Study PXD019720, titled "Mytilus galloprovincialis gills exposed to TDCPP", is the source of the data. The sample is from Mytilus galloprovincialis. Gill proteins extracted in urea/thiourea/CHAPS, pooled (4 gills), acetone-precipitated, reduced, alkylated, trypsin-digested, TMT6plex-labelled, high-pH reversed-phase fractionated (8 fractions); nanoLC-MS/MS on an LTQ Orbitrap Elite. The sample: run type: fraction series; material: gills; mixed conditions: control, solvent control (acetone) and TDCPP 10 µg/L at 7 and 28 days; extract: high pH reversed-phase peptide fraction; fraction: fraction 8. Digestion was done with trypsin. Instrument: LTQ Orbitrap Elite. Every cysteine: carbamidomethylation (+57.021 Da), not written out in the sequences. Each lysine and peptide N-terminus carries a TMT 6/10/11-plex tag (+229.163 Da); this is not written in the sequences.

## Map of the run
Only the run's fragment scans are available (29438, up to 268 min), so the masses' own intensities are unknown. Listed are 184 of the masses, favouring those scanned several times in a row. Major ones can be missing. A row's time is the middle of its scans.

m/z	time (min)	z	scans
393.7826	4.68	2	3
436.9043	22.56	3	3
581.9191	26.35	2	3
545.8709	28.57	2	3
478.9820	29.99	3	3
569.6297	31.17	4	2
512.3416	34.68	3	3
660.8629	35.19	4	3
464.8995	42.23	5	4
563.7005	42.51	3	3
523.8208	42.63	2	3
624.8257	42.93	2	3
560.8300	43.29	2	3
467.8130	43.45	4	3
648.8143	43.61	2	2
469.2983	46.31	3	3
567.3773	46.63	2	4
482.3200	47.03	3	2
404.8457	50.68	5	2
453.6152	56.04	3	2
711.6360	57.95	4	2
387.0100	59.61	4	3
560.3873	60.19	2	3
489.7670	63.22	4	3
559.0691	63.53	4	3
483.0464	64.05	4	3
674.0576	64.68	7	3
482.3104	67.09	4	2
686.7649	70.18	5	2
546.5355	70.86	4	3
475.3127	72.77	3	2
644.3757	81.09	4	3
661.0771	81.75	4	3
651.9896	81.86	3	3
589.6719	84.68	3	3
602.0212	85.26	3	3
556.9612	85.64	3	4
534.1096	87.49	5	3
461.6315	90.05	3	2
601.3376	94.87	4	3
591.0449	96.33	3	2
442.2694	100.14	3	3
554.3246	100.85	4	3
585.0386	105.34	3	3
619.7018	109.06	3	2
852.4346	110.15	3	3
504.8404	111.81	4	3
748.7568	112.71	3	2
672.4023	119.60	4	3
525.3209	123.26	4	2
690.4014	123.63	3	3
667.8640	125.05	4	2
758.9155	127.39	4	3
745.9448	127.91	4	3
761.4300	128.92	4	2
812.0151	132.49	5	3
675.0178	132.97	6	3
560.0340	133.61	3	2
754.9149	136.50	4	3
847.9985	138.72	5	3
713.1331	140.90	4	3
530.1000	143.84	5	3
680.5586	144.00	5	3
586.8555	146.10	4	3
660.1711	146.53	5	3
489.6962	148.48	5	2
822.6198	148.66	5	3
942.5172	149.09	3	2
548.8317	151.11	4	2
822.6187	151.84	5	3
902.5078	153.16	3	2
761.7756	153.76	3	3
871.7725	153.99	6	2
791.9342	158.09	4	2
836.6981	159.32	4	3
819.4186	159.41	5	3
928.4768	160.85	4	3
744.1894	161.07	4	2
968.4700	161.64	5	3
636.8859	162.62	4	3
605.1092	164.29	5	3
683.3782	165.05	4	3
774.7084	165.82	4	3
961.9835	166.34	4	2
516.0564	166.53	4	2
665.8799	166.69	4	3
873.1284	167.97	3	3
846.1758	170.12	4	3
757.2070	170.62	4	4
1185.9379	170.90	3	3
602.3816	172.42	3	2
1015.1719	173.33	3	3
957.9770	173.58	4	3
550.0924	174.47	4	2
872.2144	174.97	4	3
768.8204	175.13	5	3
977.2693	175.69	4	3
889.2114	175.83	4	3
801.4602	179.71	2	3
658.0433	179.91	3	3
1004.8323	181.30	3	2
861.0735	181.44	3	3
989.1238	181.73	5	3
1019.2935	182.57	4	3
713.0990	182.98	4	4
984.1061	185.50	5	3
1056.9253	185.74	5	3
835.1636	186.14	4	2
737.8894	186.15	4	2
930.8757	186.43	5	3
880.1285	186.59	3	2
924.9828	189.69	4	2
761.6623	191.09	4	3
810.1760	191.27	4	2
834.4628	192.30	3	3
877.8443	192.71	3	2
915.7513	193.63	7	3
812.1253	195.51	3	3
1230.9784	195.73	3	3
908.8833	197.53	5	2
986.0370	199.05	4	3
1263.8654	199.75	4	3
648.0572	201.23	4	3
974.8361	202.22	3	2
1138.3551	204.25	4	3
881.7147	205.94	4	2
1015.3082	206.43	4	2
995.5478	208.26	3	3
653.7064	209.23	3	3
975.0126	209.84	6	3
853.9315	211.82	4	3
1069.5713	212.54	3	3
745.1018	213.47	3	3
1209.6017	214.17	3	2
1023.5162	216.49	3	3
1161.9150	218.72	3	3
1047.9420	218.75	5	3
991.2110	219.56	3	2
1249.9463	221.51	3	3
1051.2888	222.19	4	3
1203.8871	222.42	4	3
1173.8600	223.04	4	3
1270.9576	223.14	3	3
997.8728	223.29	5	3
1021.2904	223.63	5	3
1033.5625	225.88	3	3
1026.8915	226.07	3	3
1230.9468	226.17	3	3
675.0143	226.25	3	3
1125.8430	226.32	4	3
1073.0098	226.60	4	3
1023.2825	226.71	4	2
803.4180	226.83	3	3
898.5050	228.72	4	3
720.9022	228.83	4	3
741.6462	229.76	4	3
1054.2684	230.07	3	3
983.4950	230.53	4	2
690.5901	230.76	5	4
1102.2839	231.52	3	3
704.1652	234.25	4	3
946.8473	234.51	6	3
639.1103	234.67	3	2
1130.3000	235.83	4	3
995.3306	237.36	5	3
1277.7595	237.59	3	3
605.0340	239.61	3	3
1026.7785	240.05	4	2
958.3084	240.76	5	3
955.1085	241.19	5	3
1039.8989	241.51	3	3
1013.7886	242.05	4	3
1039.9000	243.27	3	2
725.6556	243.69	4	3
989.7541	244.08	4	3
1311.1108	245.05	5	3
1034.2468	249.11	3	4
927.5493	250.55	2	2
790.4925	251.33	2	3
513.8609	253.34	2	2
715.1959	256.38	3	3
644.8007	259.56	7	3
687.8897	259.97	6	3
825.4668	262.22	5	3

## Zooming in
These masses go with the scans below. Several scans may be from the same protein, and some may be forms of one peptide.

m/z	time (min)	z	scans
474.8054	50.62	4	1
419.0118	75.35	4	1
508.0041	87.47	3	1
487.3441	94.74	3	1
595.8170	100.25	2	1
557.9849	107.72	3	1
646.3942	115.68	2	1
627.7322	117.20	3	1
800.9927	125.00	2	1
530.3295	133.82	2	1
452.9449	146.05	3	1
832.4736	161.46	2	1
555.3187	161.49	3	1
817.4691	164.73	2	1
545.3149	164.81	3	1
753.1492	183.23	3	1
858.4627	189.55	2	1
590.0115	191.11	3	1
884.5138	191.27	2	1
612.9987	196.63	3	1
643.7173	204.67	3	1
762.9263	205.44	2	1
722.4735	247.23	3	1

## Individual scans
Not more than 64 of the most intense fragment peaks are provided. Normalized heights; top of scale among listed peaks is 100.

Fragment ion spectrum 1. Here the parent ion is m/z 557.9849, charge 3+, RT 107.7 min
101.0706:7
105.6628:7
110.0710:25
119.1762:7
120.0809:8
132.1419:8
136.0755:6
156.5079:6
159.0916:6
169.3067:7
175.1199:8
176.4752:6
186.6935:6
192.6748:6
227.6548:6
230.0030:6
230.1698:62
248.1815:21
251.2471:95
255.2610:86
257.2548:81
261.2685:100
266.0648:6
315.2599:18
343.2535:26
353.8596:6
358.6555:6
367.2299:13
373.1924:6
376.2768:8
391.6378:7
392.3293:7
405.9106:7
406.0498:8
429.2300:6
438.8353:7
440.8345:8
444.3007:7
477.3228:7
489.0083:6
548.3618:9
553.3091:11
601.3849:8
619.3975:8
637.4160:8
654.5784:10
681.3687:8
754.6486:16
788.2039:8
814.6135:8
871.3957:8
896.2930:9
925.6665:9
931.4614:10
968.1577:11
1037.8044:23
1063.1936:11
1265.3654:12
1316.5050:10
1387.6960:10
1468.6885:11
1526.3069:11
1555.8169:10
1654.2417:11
Fragment assignments: 376.2768 is y1; 477.3228 is y2; 548.3618 is y3; 619.3975 is y4; 367.2299 is b1; 553.3091 is b2; 681.3687 is b3; 601.3849 is y4-H2O; 101.0706 is imm Q; 110.0710 is imm H; 159.0916 is imm W; 230.1698 is tag ion
Plausible peptides: {"HWQQLMAATK": 0.90}
Source protein: Dynein heavy chain, axonemal (MGAL_10B063050, A0A8B6DPS1)

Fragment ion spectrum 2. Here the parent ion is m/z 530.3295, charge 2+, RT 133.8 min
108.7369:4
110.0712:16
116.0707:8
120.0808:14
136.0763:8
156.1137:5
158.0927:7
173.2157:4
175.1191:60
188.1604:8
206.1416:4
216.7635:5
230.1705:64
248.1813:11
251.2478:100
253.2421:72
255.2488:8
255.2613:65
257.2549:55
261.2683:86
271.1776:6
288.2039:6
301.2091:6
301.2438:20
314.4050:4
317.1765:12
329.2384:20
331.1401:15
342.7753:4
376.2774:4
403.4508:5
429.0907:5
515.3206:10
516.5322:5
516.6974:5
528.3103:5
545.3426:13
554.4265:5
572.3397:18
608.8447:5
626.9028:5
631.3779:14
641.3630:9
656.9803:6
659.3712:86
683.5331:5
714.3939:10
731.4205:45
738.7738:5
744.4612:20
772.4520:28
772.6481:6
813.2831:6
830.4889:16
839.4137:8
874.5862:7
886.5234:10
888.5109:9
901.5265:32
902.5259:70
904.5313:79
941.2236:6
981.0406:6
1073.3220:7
Fragment assignments: 175.1191 is y1; 288.2039 is y2; 545.3426 is y5; 731.4205 is y6; 329.2384 is b1; 515.3206 is b2; 572.3397 is b3; 659.3712 is b4; 772.4520 is b5; 158.0927 is y1-NH3; 271.1776 is y2-NH3; 528.3103 is y5-NH3; 714.3939 is y6-NH3; 641.3630 is b4-H2O; 301.2438 is a1; 631.3779 is a4; 744.4612 is a5; 331.1401 is internal WGS; 230.1705 is tag ion
Plausible peptides: {"VWGSLIR": 0.98}
Source protein: Dynein heavy chain, axonemal (MGAL_10B063050, A0A8B6DPS1)

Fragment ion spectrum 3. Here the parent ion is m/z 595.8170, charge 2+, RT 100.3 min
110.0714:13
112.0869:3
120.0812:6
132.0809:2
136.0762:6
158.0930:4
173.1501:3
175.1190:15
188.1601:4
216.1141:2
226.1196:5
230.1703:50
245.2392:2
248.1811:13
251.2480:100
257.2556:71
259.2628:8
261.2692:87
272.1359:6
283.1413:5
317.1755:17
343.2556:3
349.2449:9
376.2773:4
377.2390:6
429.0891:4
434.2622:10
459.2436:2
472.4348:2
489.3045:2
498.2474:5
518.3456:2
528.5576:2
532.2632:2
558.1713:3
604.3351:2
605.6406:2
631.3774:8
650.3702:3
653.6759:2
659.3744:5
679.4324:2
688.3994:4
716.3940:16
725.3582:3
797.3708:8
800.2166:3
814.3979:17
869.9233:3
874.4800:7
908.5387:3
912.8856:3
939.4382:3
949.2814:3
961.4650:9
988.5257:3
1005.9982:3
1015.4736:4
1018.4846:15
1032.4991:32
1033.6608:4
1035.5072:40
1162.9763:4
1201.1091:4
Fragment assignments: 175.1190 is y1; 532.2632 is y4; 814.3979 is y7; 377.2390 is b1; 434.2622 is b2; 659.3744 is b4; 716.3940 is b5; 158.0930 is y1-NH3; 272.1359 is y2-NH3; 797.3708 is y7-NH3; 349.2449 is a1; 631.3774 is a4; 688.3994 is a5; 112.0869 is imm R-NH3; 120.0812 is imm F; 230.1703 is tag ion
Plausible peptides: {"FGPQGWNR": 0.90}
Source protein: Dynein heavy chain, axonemal (MGAL_10B063050, A0A8B6DPS1)

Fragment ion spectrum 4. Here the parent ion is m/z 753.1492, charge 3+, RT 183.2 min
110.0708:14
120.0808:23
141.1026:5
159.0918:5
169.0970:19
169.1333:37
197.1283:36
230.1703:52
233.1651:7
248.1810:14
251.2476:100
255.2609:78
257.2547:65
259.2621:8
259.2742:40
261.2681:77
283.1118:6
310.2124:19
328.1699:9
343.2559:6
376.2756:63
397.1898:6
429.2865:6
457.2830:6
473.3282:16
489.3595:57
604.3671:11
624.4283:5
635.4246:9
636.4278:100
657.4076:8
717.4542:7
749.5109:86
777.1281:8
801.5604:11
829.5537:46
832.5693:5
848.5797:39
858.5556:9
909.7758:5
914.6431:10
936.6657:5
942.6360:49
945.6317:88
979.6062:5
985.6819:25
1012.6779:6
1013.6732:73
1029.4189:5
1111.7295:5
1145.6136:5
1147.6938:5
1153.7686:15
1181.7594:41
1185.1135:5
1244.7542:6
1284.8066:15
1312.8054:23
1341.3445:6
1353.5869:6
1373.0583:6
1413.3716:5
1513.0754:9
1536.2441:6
Fragment assignments: 376.2756 is y1; 489.3595 is y2; 636.4278 is y3; 749.5109 is y4; 848.5797 is y5; 945.6317 is y6; 1244.7542 is y9; 343.2559 is b1; 829.5537 is b3; 942.6360 is b4; 1013.6732 is b5; 1181.7594 is b7; 1312.8054 is b8; 801.5604 is a3; 914.6431 is a4; 985.6819 is a5; 1153.7686 is a7; 1284.8066 is a8; 141.1026 is internal AP-CO; 169.0970 is internal AP; 169.1333 is internal PV-CO; 197.1283 is internal PV; 310.2124 is internal PVI; 328.1699 is internal MPV; 397.1898 is internal PAMP; 457.2830 is internal PVIF; 120.0808 is imm F; 230.1703 is tag ion
Plausible peptides: {"LKELAPAMPVIFIK": 0.99}
Source protein: Dynein heavy chain, axonemal (MGAL_10B063050, A0A8B6DPS1)

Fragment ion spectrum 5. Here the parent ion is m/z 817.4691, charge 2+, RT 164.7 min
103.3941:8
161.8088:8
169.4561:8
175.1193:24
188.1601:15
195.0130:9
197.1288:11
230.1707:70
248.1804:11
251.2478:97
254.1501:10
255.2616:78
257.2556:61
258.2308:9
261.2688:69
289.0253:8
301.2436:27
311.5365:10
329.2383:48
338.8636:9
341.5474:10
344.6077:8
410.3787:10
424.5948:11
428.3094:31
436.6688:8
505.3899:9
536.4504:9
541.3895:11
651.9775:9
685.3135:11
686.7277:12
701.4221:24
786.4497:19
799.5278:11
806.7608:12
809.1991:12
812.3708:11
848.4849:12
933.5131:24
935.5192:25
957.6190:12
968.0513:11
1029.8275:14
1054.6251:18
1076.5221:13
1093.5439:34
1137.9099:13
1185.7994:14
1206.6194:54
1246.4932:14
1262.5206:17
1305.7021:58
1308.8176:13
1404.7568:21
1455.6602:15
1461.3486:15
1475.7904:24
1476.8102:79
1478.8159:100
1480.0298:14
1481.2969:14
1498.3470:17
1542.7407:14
Fragment assignments: 175.1193 is y1; 786.4497 is y8; 933.5131 is y9; 1093.5439 is y10; 1206.6194 is y11; 1305.7021 is y12; 329.2383 is b1; 428.3094 is b2; 541.3895 is b3; 701.4221 is b4; 848.4849 is b5; 935.5192 is b6; 1076.5221 is y10-NH3; 301.2436 is a1; 254.1501 is internal PVG; 230.1707 is tag ion
Plausible peptides: {"VVLCFSPVGSALR": 0.99}
Source protein: Dynein heavy chain, axonemal (MGAL_10B063050, A0A8B6DPS1)

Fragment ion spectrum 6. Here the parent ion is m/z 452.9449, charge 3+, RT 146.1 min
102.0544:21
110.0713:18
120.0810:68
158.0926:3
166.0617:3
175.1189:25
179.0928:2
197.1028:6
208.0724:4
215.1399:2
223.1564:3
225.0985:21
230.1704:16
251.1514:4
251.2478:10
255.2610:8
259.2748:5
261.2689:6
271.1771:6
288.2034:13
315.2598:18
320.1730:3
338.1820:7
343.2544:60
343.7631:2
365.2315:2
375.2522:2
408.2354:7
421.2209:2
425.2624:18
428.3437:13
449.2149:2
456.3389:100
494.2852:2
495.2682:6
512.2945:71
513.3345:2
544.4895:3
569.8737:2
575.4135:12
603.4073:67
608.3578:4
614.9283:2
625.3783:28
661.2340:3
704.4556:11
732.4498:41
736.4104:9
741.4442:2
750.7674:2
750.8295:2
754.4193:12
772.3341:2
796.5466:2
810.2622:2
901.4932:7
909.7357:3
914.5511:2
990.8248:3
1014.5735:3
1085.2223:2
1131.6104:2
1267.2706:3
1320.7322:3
Fragment assignments: 175.1189 is y1; 288.2034 is y2; 425.2624 is y3; 512.2945 is y4; 625.3783 is y5; 754.4193 is y6; 901.4932 is y7; 1014.5735 is y8; 343.2544 is b1; 456.3389 is b2; 603.4073 is b3; 732.4498 is b4; 158.0926 is y1-NH3; 271.1771 is y2-NH3; 408.2354 is y3-NH3; 494.2852 is y4-H2O; 495.2682 is y4-NH3; 608.3578 is y5-NH3; 736.4104 is y6-H2O; 914.5511 is b6-H2O; 315.2598 is a1; 428.3437 is a2; 575.4135 is a3; 704.4556 is a4; 197.1028 is internal SH-CO; 223.1564 is internal HL-CO; 225.0985 is internal SH; 251.1514 is internal HL; 320.1730 is internal ISH-H2O; 338.1820 is internal ISH; 102.0544 is imm E; 110.0713 is imm H; 120.0810 is imm F; 230.1704 is tag ion
Plausible peptides: {"LLFEISHLR": 0.99}
Source protein: Dynein heavy chain, axonemal (MGAL_10B063050, A0A8B6DPS1)

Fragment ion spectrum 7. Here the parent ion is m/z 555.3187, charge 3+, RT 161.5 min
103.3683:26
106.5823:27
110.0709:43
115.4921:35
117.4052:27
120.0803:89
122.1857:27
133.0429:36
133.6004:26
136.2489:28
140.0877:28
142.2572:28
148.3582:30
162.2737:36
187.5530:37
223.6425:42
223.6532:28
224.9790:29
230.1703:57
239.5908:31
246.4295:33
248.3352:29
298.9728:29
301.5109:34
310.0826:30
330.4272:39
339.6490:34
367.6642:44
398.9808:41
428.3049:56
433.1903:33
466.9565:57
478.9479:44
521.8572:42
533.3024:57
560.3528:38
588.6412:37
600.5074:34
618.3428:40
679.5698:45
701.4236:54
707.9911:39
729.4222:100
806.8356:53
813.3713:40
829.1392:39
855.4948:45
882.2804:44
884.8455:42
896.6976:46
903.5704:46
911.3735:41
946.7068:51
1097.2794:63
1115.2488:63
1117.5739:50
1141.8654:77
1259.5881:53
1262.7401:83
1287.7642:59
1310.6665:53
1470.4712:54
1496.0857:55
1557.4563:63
Fragment assignments: 533.3024 is y5; 729.4222 is y7; 428.3049 is b2; 701.4236 is b4; 120.0803 is imm F; 133.0429 is imm C(cam); 230.1703 is tag ion
Plausible peptides: {"VVLCFSPVGSTLR": 0.90}
Source protein: a variant or close relative of Dynein heavy chain, axonemal (MGAL_10B063050, A0A8B6DPS1)

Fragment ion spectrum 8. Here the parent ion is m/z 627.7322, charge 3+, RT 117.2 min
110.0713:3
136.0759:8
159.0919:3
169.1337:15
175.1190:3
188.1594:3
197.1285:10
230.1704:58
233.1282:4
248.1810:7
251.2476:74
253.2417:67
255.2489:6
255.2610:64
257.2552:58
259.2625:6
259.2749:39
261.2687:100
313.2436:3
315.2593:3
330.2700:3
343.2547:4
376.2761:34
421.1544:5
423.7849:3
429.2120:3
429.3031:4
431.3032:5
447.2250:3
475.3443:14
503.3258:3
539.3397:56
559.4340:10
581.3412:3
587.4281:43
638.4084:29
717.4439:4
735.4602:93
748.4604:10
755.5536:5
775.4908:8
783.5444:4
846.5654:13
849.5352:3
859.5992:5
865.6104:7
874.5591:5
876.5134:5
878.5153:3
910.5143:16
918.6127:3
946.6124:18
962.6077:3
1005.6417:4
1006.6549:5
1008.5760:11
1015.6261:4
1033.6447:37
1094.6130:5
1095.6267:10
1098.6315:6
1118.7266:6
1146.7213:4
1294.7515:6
Fragment assignments: 376.2761 is y1; 539.3397 is y2; 638.4084 is y3; 735.4602 is y4; 1098.6315 is y7; 1294.7515 is y9; 587.4281 is b1; 783.5444 is b3; 946.6124 is b4; 1033.6447 is b5; 1146.7213 is b6; 1015.6261 is b5-H2O; 559.4340 is a1; 755.5536 is a3; 918.6127 is a4; 1118.7266 is a6; 447.2250 is internal PVYS; 136.0759 is imm Y; 230.1704 is tag ion
Plausible peptides: {"KPVYSIPVYK": 0.99}
Source protein: Uncharacterized protein (MGAL_10B081893, A0A8B6C383)

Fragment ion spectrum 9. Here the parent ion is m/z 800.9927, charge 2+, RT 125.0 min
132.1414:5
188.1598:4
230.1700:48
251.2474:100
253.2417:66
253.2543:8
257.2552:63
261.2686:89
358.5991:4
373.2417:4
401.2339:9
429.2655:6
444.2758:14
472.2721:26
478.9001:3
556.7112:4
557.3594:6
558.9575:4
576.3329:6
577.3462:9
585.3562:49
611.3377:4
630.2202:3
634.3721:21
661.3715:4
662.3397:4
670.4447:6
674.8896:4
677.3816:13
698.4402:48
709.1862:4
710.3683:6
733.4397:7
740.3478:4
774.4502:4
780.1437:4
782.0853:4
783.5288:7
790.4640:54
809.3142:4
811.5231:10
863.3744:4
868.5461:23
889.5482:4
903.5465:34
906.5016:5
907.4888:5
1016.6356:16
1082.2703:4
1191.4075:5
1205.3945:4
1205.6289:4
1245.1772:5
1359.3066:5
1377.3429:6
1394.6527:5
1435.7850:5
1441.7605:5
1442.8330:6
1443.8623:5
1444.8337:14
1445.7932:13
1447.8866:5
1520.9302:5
Fragment assignments: 577.3462 is y4; 634.3721 is y5; 733.4397 is y6; 790.4640 is y7; 903.5465 is y8; 1016.6356 is y9; 401.2339 is b2; 472.2721 is b3; 585.3562 is b4; 698.4402 is b5; 811.5231 is b6; 868.5461 is b7; 373.2417 is a2; 444.2758 is a3; 557.3594 is a4; 670.4447 is a5; 783.5288 is a6; 230.1700 is tag ion
Plausible peptides: {"GNALLIGVGGSGK": 0.99}
Source protein: Dynein heavy chain, axonemal (MGAL_10B063050, A0A8B6DPS1)
Likely interfering peptide: AGAFTLVCSSK [z=2] - 429.2655 is b3; 576.3329 is b4; 677.3816 is b5; 710.3683 is y4

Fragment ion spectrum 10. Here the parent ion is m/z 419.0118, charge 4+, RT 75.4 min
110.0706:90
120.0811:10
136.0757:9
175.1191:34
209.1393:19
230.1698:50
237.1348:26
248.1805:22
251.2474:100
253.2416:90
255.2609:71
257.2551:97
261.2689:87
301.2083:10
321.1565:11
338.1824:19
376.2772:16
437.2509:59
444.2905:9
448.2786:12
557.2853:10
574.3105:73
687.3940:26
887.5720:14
Fragment assignments: 175.1191 is y1; 338.1824 is y2; 437.2509 is y3; 574.3105 is y4; 687.3940 is y5; 887.5720 is b4; 444.2905 is b4(2+); 321.1565 is y2-NH3; 557.2853 is y4-NH3; 110.0706 is imm H; 136.0757 is imm Y; 230.1698 is tag ion
Plausible peptides: {"KSVNVLHVYR": 0.98}
Source protein: a variant or close relative of Dynein heavy chain, axonemal (MGAL_10B063050, A0A8B6DPS1)

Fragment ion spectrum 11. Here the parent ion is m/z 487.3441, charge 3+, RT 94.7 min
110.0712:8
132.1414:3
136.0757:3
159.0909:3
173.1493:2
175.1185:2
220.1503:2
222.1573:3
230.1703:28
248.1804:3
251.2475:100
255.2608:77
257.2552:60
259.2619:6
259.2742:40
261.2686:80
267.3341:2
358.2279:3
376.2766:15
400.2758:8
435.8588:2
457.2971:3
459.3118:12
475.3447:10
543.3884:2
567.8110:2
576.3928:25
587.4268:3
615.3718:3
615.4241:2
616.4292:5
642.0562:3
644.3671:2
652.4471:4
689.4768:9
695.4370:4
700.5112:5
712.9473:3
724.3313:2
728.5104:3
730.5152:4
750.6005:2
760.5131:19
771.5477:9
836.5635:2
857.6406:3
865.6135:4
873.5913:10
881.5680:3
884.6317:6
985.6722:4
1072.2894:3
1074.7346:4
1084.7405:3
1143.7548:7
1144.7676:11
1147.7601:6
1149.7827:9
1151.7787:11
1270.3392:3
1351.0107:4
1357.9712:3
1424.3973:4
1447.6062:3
Fragment assignments: 376.2766 is y1; 475.3447 is y2; 576.3928 is y3; 689.4768 is y4; 760.5131 is y5; 873.5913 is y6; 587.4268 is b1; 700.5112 is b2; 771.5477 is b3; 884.6317 is b4; 985.6722 is b5; 1084.7405 is b6; 730.5152 is p(2+); 230.1703 is tag ion
Plausible peptides: {"KIAITVK": 0.99}
Source protein: Dynein heavy chain, axonemal (MGAL_10B063050, A0A8B6DPS1)

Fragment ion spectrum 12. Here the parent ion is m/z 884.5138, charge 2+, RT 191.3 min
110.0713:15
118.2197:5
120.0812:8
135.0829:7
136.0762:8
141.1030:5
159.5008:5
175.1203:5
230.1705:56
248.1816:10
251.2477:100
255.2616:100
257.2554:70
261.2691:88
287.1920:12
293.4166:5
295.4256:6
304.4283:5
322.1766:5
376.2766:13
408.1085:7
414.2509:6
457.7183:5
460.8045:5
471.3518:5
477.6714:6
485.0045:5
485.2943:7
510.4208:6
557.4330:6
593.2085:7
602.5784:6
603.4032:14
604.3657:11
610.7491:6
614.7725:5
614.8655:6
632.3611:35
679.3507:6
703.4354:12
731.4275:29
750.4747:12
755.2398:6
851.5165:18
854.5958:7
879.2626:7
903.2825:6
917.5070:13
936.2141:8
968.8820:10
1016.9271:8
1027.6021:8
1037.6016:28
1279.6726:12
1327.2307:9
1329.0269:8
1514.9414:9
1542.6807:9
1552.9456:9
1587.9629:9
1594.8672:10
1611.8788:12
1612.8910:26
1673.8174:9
Fragment assignments: 376.2766 is y1; 603.4032 is y3; 750.4747 is y4; 851.5165 is y5; 1037.6016 is y6; 287.1920 is b1; 485.2943 is b3; 632.3611 is b4; 731.4275 is b5; 917.5070 is b6; 1279.6726 is b9; 471.3518 is y2-H2O; 604.3657 is a4; 703.4354 is a5; 120.0812 is imm F; 230.1705 is tag ion
Plausible peptides: {"GPTFVWTFNLK": 0.99}
Source protein: Dynein heavy chain, axonemal (MGAL_10B063050, A0A8B6DPS1)

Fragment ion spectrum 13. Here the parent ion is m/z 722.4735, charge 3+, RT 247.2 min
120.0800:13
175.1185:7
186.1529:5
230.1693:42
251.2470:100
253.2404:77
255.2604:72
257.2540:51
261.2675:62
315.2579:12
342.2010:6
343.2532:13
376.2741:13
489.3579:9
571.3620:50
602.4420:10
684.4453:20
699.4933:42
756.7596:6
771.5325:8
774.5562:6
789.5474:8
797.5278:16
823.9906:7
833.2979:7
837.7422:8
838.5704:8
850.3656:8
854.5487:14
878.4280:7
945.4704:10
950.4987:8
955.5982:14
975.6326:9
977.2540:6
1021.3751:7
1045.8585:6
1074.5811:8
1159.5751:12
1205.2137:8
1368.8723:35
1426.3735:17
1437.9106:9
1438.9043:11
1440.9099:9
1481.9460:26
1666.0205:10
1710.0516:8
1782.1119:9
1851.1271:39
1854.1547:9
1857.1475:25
Fragment assignments: 376.2741 is y1; 489.3579 is y2; 602.4420 is y3; 699.4933 is y4; 1368.8723 is y10; 1481.9460 is y11; 1710.0516 is y13; 343.2532 is b1; 571.3620 is b3; 684.4453 is b4; 797.5278 is b5; 854.5487 is b6; 955.5982 is b7; 838.5704 is y5-NH3; 315.2579 is a1; 342.2010 is internal LDI; 230.1693 is tag ion
Plausible peptides: {"LLDILGTLLERPLIK": 0.99}
Source protein: Dynein heavy chain, axonemal (MGAL_10B063050, A0A8B6DPS1)

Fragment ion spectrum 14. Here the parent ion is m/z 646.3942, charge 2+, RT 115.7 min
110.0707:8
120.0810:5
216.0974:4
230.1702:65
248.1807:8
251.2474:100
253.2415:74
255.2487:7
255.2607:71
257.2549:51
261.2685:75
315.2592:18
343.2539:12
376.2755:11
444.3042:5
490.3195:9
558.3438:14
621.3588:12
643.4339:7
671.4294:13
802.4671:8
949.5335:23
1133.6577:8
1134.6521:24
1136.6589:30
Fragment assignments: 376.2755 is y1; 490.3195 is y2; 621.3588 is y3; 949.5335 is y6; 343.2539 is b1; 444.3042 is b2; 558.3438 is b3; 671.4294 is b4; 802.4671 is b5; 315.2592 is a1; 643.4339 is a4; 230.1702 is tag ion
Plausible peptides: {"ITNIMNK": 0.99}
Source protein: Dynein heavy chain, axonemal (MGAL_10B063050, A0A8B6DPS1)

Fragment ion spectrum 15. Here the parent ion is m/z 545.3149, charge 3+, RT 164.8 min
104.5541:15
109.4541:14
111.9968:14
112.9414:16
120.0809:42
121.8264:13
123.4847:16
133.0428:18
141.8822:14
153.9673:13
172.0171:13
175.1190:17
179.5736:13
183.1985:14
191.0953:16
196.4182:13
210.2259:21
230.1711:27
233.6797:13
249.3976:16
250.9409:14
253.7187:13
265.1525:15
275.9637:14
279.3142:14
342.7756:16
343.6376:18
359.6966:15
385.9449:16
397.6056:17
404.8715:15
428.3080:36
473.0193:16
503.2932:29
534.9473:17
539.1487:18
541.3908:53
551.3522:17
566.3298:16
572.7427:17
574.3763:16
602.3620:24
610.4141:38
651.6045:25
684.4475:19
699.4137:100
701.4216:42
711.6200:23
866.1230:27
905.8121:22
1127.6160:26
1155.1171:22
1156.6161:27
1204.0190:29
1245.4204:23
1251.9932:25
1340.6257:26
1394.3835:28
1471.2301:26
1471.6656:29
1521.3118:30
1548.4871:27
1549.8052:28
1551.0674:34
The same neutral mass as scan 5, at another charge and at about the same time. Recurring here: that scan's b2, b3, b4 and y1.
Fragment assignments: 175.1190 is y1; 503.2932 is y5; 602.3620 is y6; 699.4137 is y7; 428.3080 is b2; 541.3908 is b3; 701.4216 is b4; 120.0809 is imm F; 133.0428 is imm C(cam); 230.1711 is tag ion
Plausible peptides: {"VVLCFSPVGSALR": 0.99}
Source protein: Dynein heavy chain, axonemal (MGAL_10B063050, A0A8B6DPS1)

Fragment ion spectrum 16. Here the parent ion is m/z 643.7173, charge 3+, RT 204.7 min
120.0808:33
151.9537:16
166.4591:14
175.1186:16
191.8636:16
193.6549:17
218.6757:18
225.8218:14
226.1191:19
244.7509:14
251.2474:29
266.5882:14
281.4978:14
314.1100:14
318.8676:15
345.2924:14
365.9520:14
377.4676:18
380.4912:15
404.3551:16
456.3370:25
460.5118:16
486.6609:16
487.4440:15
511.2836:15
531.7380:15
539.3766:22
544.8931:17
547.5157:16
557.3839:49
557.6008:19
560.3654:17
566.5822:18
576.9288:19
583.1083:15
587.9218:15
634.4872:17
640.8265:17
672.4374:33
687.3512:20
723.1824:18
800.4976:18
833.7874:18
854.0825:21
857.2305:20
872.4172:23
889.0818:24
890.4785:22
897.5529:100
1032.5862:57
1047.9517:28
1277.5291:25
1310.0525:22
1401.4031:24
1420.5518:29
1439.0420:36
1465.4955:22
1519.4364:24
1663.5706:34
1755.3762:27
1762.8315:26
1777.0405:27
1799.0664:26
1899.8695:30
Fragment assignments: 175.1186 is y1; 672.4374 is y6; 800.4976 is y7; 897.5529 is y8; 456.3370 is b2; 557.3839 is b3; 1032.5862 is b7; 539.3766 is b3-H2O; 511.2836 is internal PQLTA; 120.0808 is imm F
Plausible peptides: {"LITVNFDPQLTAVLR": 0.90}
Source protein: a variant or close relative of Dynein heavy chain, axonemal (MGAL_10B063050, A0A8B6DPS1)

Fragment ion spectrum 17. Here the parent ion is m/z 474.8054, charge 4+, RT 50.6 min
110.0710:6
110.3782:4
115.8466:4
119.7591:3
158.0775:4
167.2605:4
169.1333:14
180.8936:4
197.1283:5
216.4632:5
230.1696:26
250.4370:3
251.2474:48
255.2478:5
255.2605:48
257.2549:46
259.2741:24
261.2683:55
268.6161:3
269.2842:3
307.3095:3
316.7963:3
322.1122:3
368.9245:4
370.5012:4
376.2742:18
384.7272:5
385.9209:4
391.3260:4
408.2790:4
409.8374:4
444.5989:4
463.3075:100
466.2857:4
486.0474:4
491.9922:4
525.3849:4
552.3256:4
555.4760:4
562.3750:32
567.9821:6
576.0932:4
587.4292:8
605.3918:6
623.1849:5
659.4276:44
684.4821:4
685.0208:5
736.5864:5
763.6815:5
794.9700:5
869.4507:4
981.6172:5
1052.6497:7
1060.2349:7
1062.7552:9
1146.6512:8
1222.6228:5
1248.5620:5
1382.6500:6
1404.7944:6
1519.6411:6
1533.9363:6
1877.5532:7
Fragment assignments: 376.2742 is y1; 463.3075 is y2; 562.3750 is y3; 659.4276 is y4; 587.4292 is b1; 684.4821 is b2; 230.1696 is tag ion
Plausible peptides: {"KPRPQTAPVSK": 0.90}
Source protein: Nuclear protein MDM1 (MGAL_10B091164, A0A8B6FBF4)

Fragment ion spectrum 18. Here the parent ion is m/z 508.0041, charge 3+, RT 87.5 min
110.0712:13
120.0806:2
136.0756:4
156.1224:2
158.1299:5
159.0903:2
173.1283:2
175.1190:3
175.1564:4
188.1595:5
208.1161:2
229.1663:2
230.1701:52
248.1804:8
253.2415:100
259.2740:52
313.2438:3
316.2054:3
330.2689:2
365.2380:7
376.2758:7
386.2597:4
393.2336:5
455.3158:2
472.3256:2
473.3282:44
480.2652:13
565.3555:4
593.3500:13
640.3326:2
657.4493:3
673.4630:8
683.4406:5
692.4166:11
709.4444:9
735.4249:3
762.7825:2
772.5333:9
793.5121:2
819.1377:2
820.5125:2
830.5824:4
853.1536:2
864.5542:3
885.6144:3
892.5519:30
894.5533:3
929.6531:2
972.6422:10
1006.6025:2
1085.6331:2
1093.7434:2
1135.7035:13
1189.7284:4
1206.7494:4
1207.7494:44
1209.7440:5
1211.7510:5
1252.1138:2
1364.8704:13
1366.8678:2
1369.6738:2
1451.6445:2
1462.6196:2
Fragment assignments: 376.2758 is y1; 473.3282 is y2; 830.5824 is y3; 929.6531 is y4; 393.2336 is b1; 480.2652 is b2; 593.3500 is b3; 692.4166 is b4; 455.3158 is y2-H2O; 365.2380 is a1; 565.3555 is a3; 136.0756 is imm Y; 230.1701 is tag ion
Plausible peptides: {"YSIVKPK": 0.99}
Source protein: Dehydrogenase/reductase SDR family member 12 (MGAL_10B079616, A0A8B6D5G0)

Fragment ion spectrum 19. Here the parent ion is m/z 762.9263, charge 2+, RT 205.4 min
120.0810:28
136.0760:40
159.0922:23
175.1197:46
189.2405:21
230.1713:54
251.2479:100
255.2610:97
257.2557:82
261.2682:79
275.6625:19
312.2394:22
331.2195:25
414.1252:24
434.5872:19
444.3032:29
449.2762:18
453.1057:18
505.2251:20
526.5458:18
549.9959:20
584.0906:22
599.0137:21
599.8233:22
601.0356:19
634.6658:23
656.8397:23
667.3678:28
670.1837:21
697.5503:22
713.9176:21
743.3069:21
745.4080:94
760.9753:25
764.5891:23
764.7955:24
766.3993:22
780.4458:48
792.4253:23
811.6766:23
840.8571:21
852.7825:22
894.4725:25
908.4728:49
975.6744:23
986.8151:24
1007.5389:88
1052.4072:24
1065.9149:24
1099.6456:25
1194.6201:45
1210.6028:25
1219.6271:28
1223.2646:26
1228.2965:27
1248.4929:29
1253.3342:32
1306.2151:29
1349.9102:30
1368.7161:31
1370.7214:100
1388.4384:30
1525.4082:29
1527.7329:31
Fragment assignments: 175.1197 is y1; 780.4458 is y6; 1194.6201 is y9; 331.2195 is b1; 444.3032 is b2; 745.4080 is b4; 908.4728 is b5; 1007.5389 is b6; 136.0760 is imm Y; 159.0922 is imm W; 230.1713 is tag ion
Plausible peptides: {"TLWDYVIMVR": 0.95}
Source protein: Dynein heavy chain, axonemal (MGAL_10B063050, A0A8B6DPS1)

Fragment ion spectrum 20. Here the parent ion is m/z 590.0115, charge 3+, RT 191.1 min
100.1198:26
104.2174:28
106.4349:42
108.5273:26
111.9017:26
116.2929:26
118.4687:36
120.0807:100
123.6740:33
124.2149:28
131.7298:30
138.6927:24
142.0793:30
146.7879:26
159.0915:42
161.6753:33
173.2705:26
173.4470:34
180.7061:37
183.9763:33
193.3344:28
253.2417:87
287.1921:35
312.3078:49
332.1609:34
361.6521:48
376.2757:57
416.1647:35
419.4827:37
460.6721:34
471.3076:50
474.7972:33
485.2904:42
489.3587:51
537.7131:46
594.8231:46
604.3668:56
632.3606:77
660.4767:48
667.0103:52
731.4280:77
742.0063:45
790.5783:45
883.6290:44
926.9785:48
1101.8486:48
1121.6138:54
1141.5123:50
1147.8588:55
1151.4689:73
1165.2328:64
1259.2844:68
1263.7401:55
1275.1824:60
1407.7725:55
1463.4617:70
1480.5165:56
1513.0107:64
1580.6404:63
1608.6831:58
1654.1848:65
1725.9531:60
The same neutral mass as scan 12, at another charge and at about the same time. Shared peaks include scan 12's b1, b3, b4, b5 and y1.
Fragment assignments: 376.2757 is y1; 489.3587 is y2; 287.1921 is b1; 485.2904 is b3; 632.3606 is b4; 731.4280 is b5; 604.3668 is a4; 120.0807 is imm F; 159.0915 is imm W
Plausible peptides: {"GPTFVWTFNLK": 0.99}
Source protein: Dynein heavy chain, axonemal (MGAL_10B063050, A0A8B6DPS1)

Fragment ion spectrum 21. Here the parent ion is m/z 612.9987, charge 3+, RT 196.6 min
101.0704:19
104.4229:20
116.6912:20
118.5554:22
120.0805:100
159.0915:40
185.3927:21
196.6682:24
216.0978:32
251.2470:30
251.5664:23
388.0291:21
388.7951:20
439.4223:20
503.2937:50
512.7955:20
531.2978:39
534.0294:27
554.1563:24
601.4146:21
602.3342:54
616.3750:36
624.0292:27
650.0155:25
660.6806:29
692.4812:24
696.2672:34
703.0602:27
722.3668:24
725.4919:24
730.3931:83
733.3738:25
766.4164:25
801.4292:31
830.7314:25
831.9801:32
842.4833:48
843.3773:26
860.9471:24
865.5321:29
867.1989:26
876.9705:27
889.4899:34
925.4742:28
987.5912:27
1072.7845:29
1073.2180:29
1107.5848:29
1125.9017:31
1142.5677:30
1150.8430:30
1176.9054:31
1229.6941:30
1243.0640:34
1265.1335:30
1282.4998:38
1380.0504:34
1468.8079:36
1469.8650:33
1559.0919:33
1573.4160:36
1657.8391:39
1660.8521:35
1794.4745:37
Fragment assignments: 503.2937 is y4; 616.3750 is y5; 889.4899 is y7; 1107.5848 is y9; 531.2978 is b3; 602.3342 is b4; 730.3931 is b5; 801.4292 is b6; 101.0704 is imm Q; 120.0805 is imm F; 159.0915 is imm W
Plausible peptides: {"VDSAQAFSWLSQLR": 0.99}
Source protein: Dynein heavy chain, axonemal (MGAL_10B063050, A0A8B6DPS1)

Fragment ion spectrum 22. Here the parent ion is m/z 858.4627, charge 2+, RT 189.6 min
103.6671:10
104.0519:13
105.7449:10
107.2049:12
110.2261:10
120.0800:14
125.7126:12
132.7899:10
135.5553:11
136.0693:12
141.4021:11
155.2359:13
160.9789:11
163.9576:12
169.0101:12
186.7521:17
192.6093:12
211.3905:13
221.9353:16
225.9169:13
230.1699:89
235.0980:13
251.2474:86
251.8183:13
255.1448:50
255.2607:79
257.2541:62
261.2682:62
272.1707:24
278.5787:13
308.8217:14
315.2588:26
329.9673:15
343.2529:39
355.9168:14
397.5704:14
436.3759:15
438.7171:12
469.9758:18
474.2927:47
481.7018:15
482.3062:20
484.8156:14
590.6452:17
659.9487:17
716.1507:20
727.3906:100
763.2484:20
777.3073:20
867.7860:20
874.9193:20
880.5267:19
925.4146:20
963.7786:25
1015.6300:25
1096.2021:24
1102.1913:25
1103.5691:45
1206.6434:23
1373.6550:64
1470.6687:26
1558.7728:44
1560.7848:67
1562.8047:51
Fragment assignments: 272.1707 is y2; 482.3062 is y4; 727.3906 is y7; 1373.6550 is y12; 343.2529 is b1; 474.2927 is b2; 1103.5691 is b8; 255.1448 is y2-NH3; 315.2588 is a1; 104.0519 is imm M; 230.1699 is tag ion
Plausible peptides: {"LMWTIDGGMPIPR": 0.99}
Source protein: Nuclear protein MDM1 (MGAL_10B091164, A0A8B6FBF4)

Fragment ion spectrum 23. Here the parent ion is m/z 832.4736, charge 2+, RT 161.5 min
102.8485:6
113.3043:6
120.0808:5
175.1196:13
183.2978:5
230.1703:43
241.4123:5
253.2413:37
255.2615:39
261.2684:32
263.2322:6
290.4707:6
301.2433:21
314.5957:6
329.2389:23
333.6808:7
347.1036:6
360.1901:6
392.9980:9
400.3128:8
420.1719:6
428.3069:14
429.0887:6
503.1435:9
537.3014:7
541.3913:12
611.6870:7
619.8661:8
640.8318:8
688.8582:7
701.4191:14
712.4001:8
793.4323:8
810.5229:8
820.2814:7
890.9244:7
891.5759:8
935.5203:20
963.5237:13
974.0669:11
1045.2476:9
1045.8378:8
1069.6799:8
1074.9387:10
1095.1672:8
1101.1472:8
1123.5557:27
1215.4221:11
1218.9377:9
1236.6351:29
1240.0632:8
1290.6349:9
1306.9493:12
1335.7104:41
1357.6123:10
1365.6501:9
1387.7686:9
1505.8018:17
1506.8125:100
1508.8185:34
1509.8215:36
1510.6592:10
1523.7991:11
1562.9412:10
Fragment assignments: 175.1196 is y1; 963.5237 is y9; 1123.5557 is y10; 1236.6351 is y11; 1335.7104 is y12; 329.2389 is b1; 428.3069 is b2; 541.3913 is b3; 701.4191 is b4; 935.5203 is b6; 712.4001 is y7-NH3; 301.2433 is a1; 400.3128 is a2; 120.0808 is imm F; 230.1703 is tag ion
Plausible peptides: {"VVLCFSPVGSTLR": 0.99}
Source protein: a variant or close relative of Dynein heavy chain, axonemal (MGAL_10B063050, A0A8B6DPS1)

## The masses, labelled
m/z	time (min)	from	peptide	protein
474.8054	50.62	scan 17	KPRPQTAPVSK	Nuclear protein MDM1 (A0A8B6FBF4)
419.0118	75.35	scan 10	KSVNVLHVYR	a variant or close relative of Dynein heavy chain, axonemal (A0A8B6DPS1)
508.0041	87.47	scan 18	YSIVKPK	Dehydrogenase/reductase SDR family member 12 (A0A8B6D5G0)
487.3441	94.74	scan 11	KIAITVK	Dynein heavy chain, axonemal (A0A8B6DPS1)
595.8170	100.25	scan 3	FGPQGWNR	Dynein heavy chain, axonemal (A0A8B6DPS1)
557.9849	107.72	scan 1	HWQQLMAATK	Dynein heavy chain, axonemal (A0A8B6DPS1)
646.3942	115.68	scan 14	ITNIMNK	Dynein heavy chain, axonemal (A0A8B6DPS1)
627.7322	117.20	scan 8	KPVYSIPVYK	Uncharacterized protein (A0A8B6C383)
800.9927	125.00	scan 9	GNALLIGVGGSGK	Dynein heavy chain, axonemal (A0A8B6DPS1)
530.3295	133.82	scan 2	VWGSLIR	Dynein heavy chain, axonemal (A0A8B6DPS1)
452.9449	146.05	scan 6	LLFEISHLR	Dynein heavy chain, axonemal (A0A8B6DPS1)
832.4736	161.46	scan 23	VVLCFSPVGSTLR	a variant or close relative of Dynein heavy chain, axonemal (A0A8B6DPS1)
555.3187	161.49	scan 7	VVLCFSPVGSTLR	a variant or close relative of Dynein heavy chain, axonemal (A0A8B6DPS1)
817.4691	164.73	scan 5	VVLCFSPVGSALR	Dynein heavy chain, axonemal (A0A8B6DPS1)
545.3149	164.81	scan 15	VVLCFSPVGSALR	Dynein heavy chain, axonemal (A0A8B6DPS1)
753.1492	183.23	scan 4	LKELAPAMPVIFIK	Dynein heavy chain, axonemal (A0A8B6DPS1)
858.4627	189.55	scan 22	LMWTIDGGMPIPR	Nuclear protein MDM1 (A0A8B6FBF4)
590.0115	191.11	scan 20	GPTFVWTFNLK	Dynein heavy chain, axonemal (A0A8B6DPS1)
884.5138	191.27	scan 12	GPTFVWTFNLK	Dynein heavy chain, axonemal (A0A8B6DPS1)
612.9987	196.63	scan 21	VDSAQAFSWLSQLR	Dynein heavy chain, axonemal (A0A8B6DPS1)
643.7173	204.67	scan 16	LITVNFDPQLTAVLR	a variant or close relative of Dynein heavy chain, axonemal (A0A8B6DPS1)
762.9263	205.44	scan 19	TLWDYVIMVR	Dynein heavy chain, axonemal (A0A8B6DPS1)
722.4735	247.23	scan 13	LLDILGTLLERPLIK	Dynein heavy chain, axonemal (A0A8B6DPS1)

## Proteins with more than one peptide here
- Scans 1, 2, 3, 4, 5, 6, 7, 9, 10, 11, 12, 13, 14, 15, 16, 19, 20, 21 and 23: 16 peptides of Dynein heavy chain, axonemal (MGAL_10B063050, A0A8B6DPS1) or of its close relatives.
- Scans 17 and 22: 2 peptides of Nuclear protein MDM1 (MGAL_10B091164, A0A8B6FBF4). These scans cover residues 151-161 and 295-307 of its 352 residues.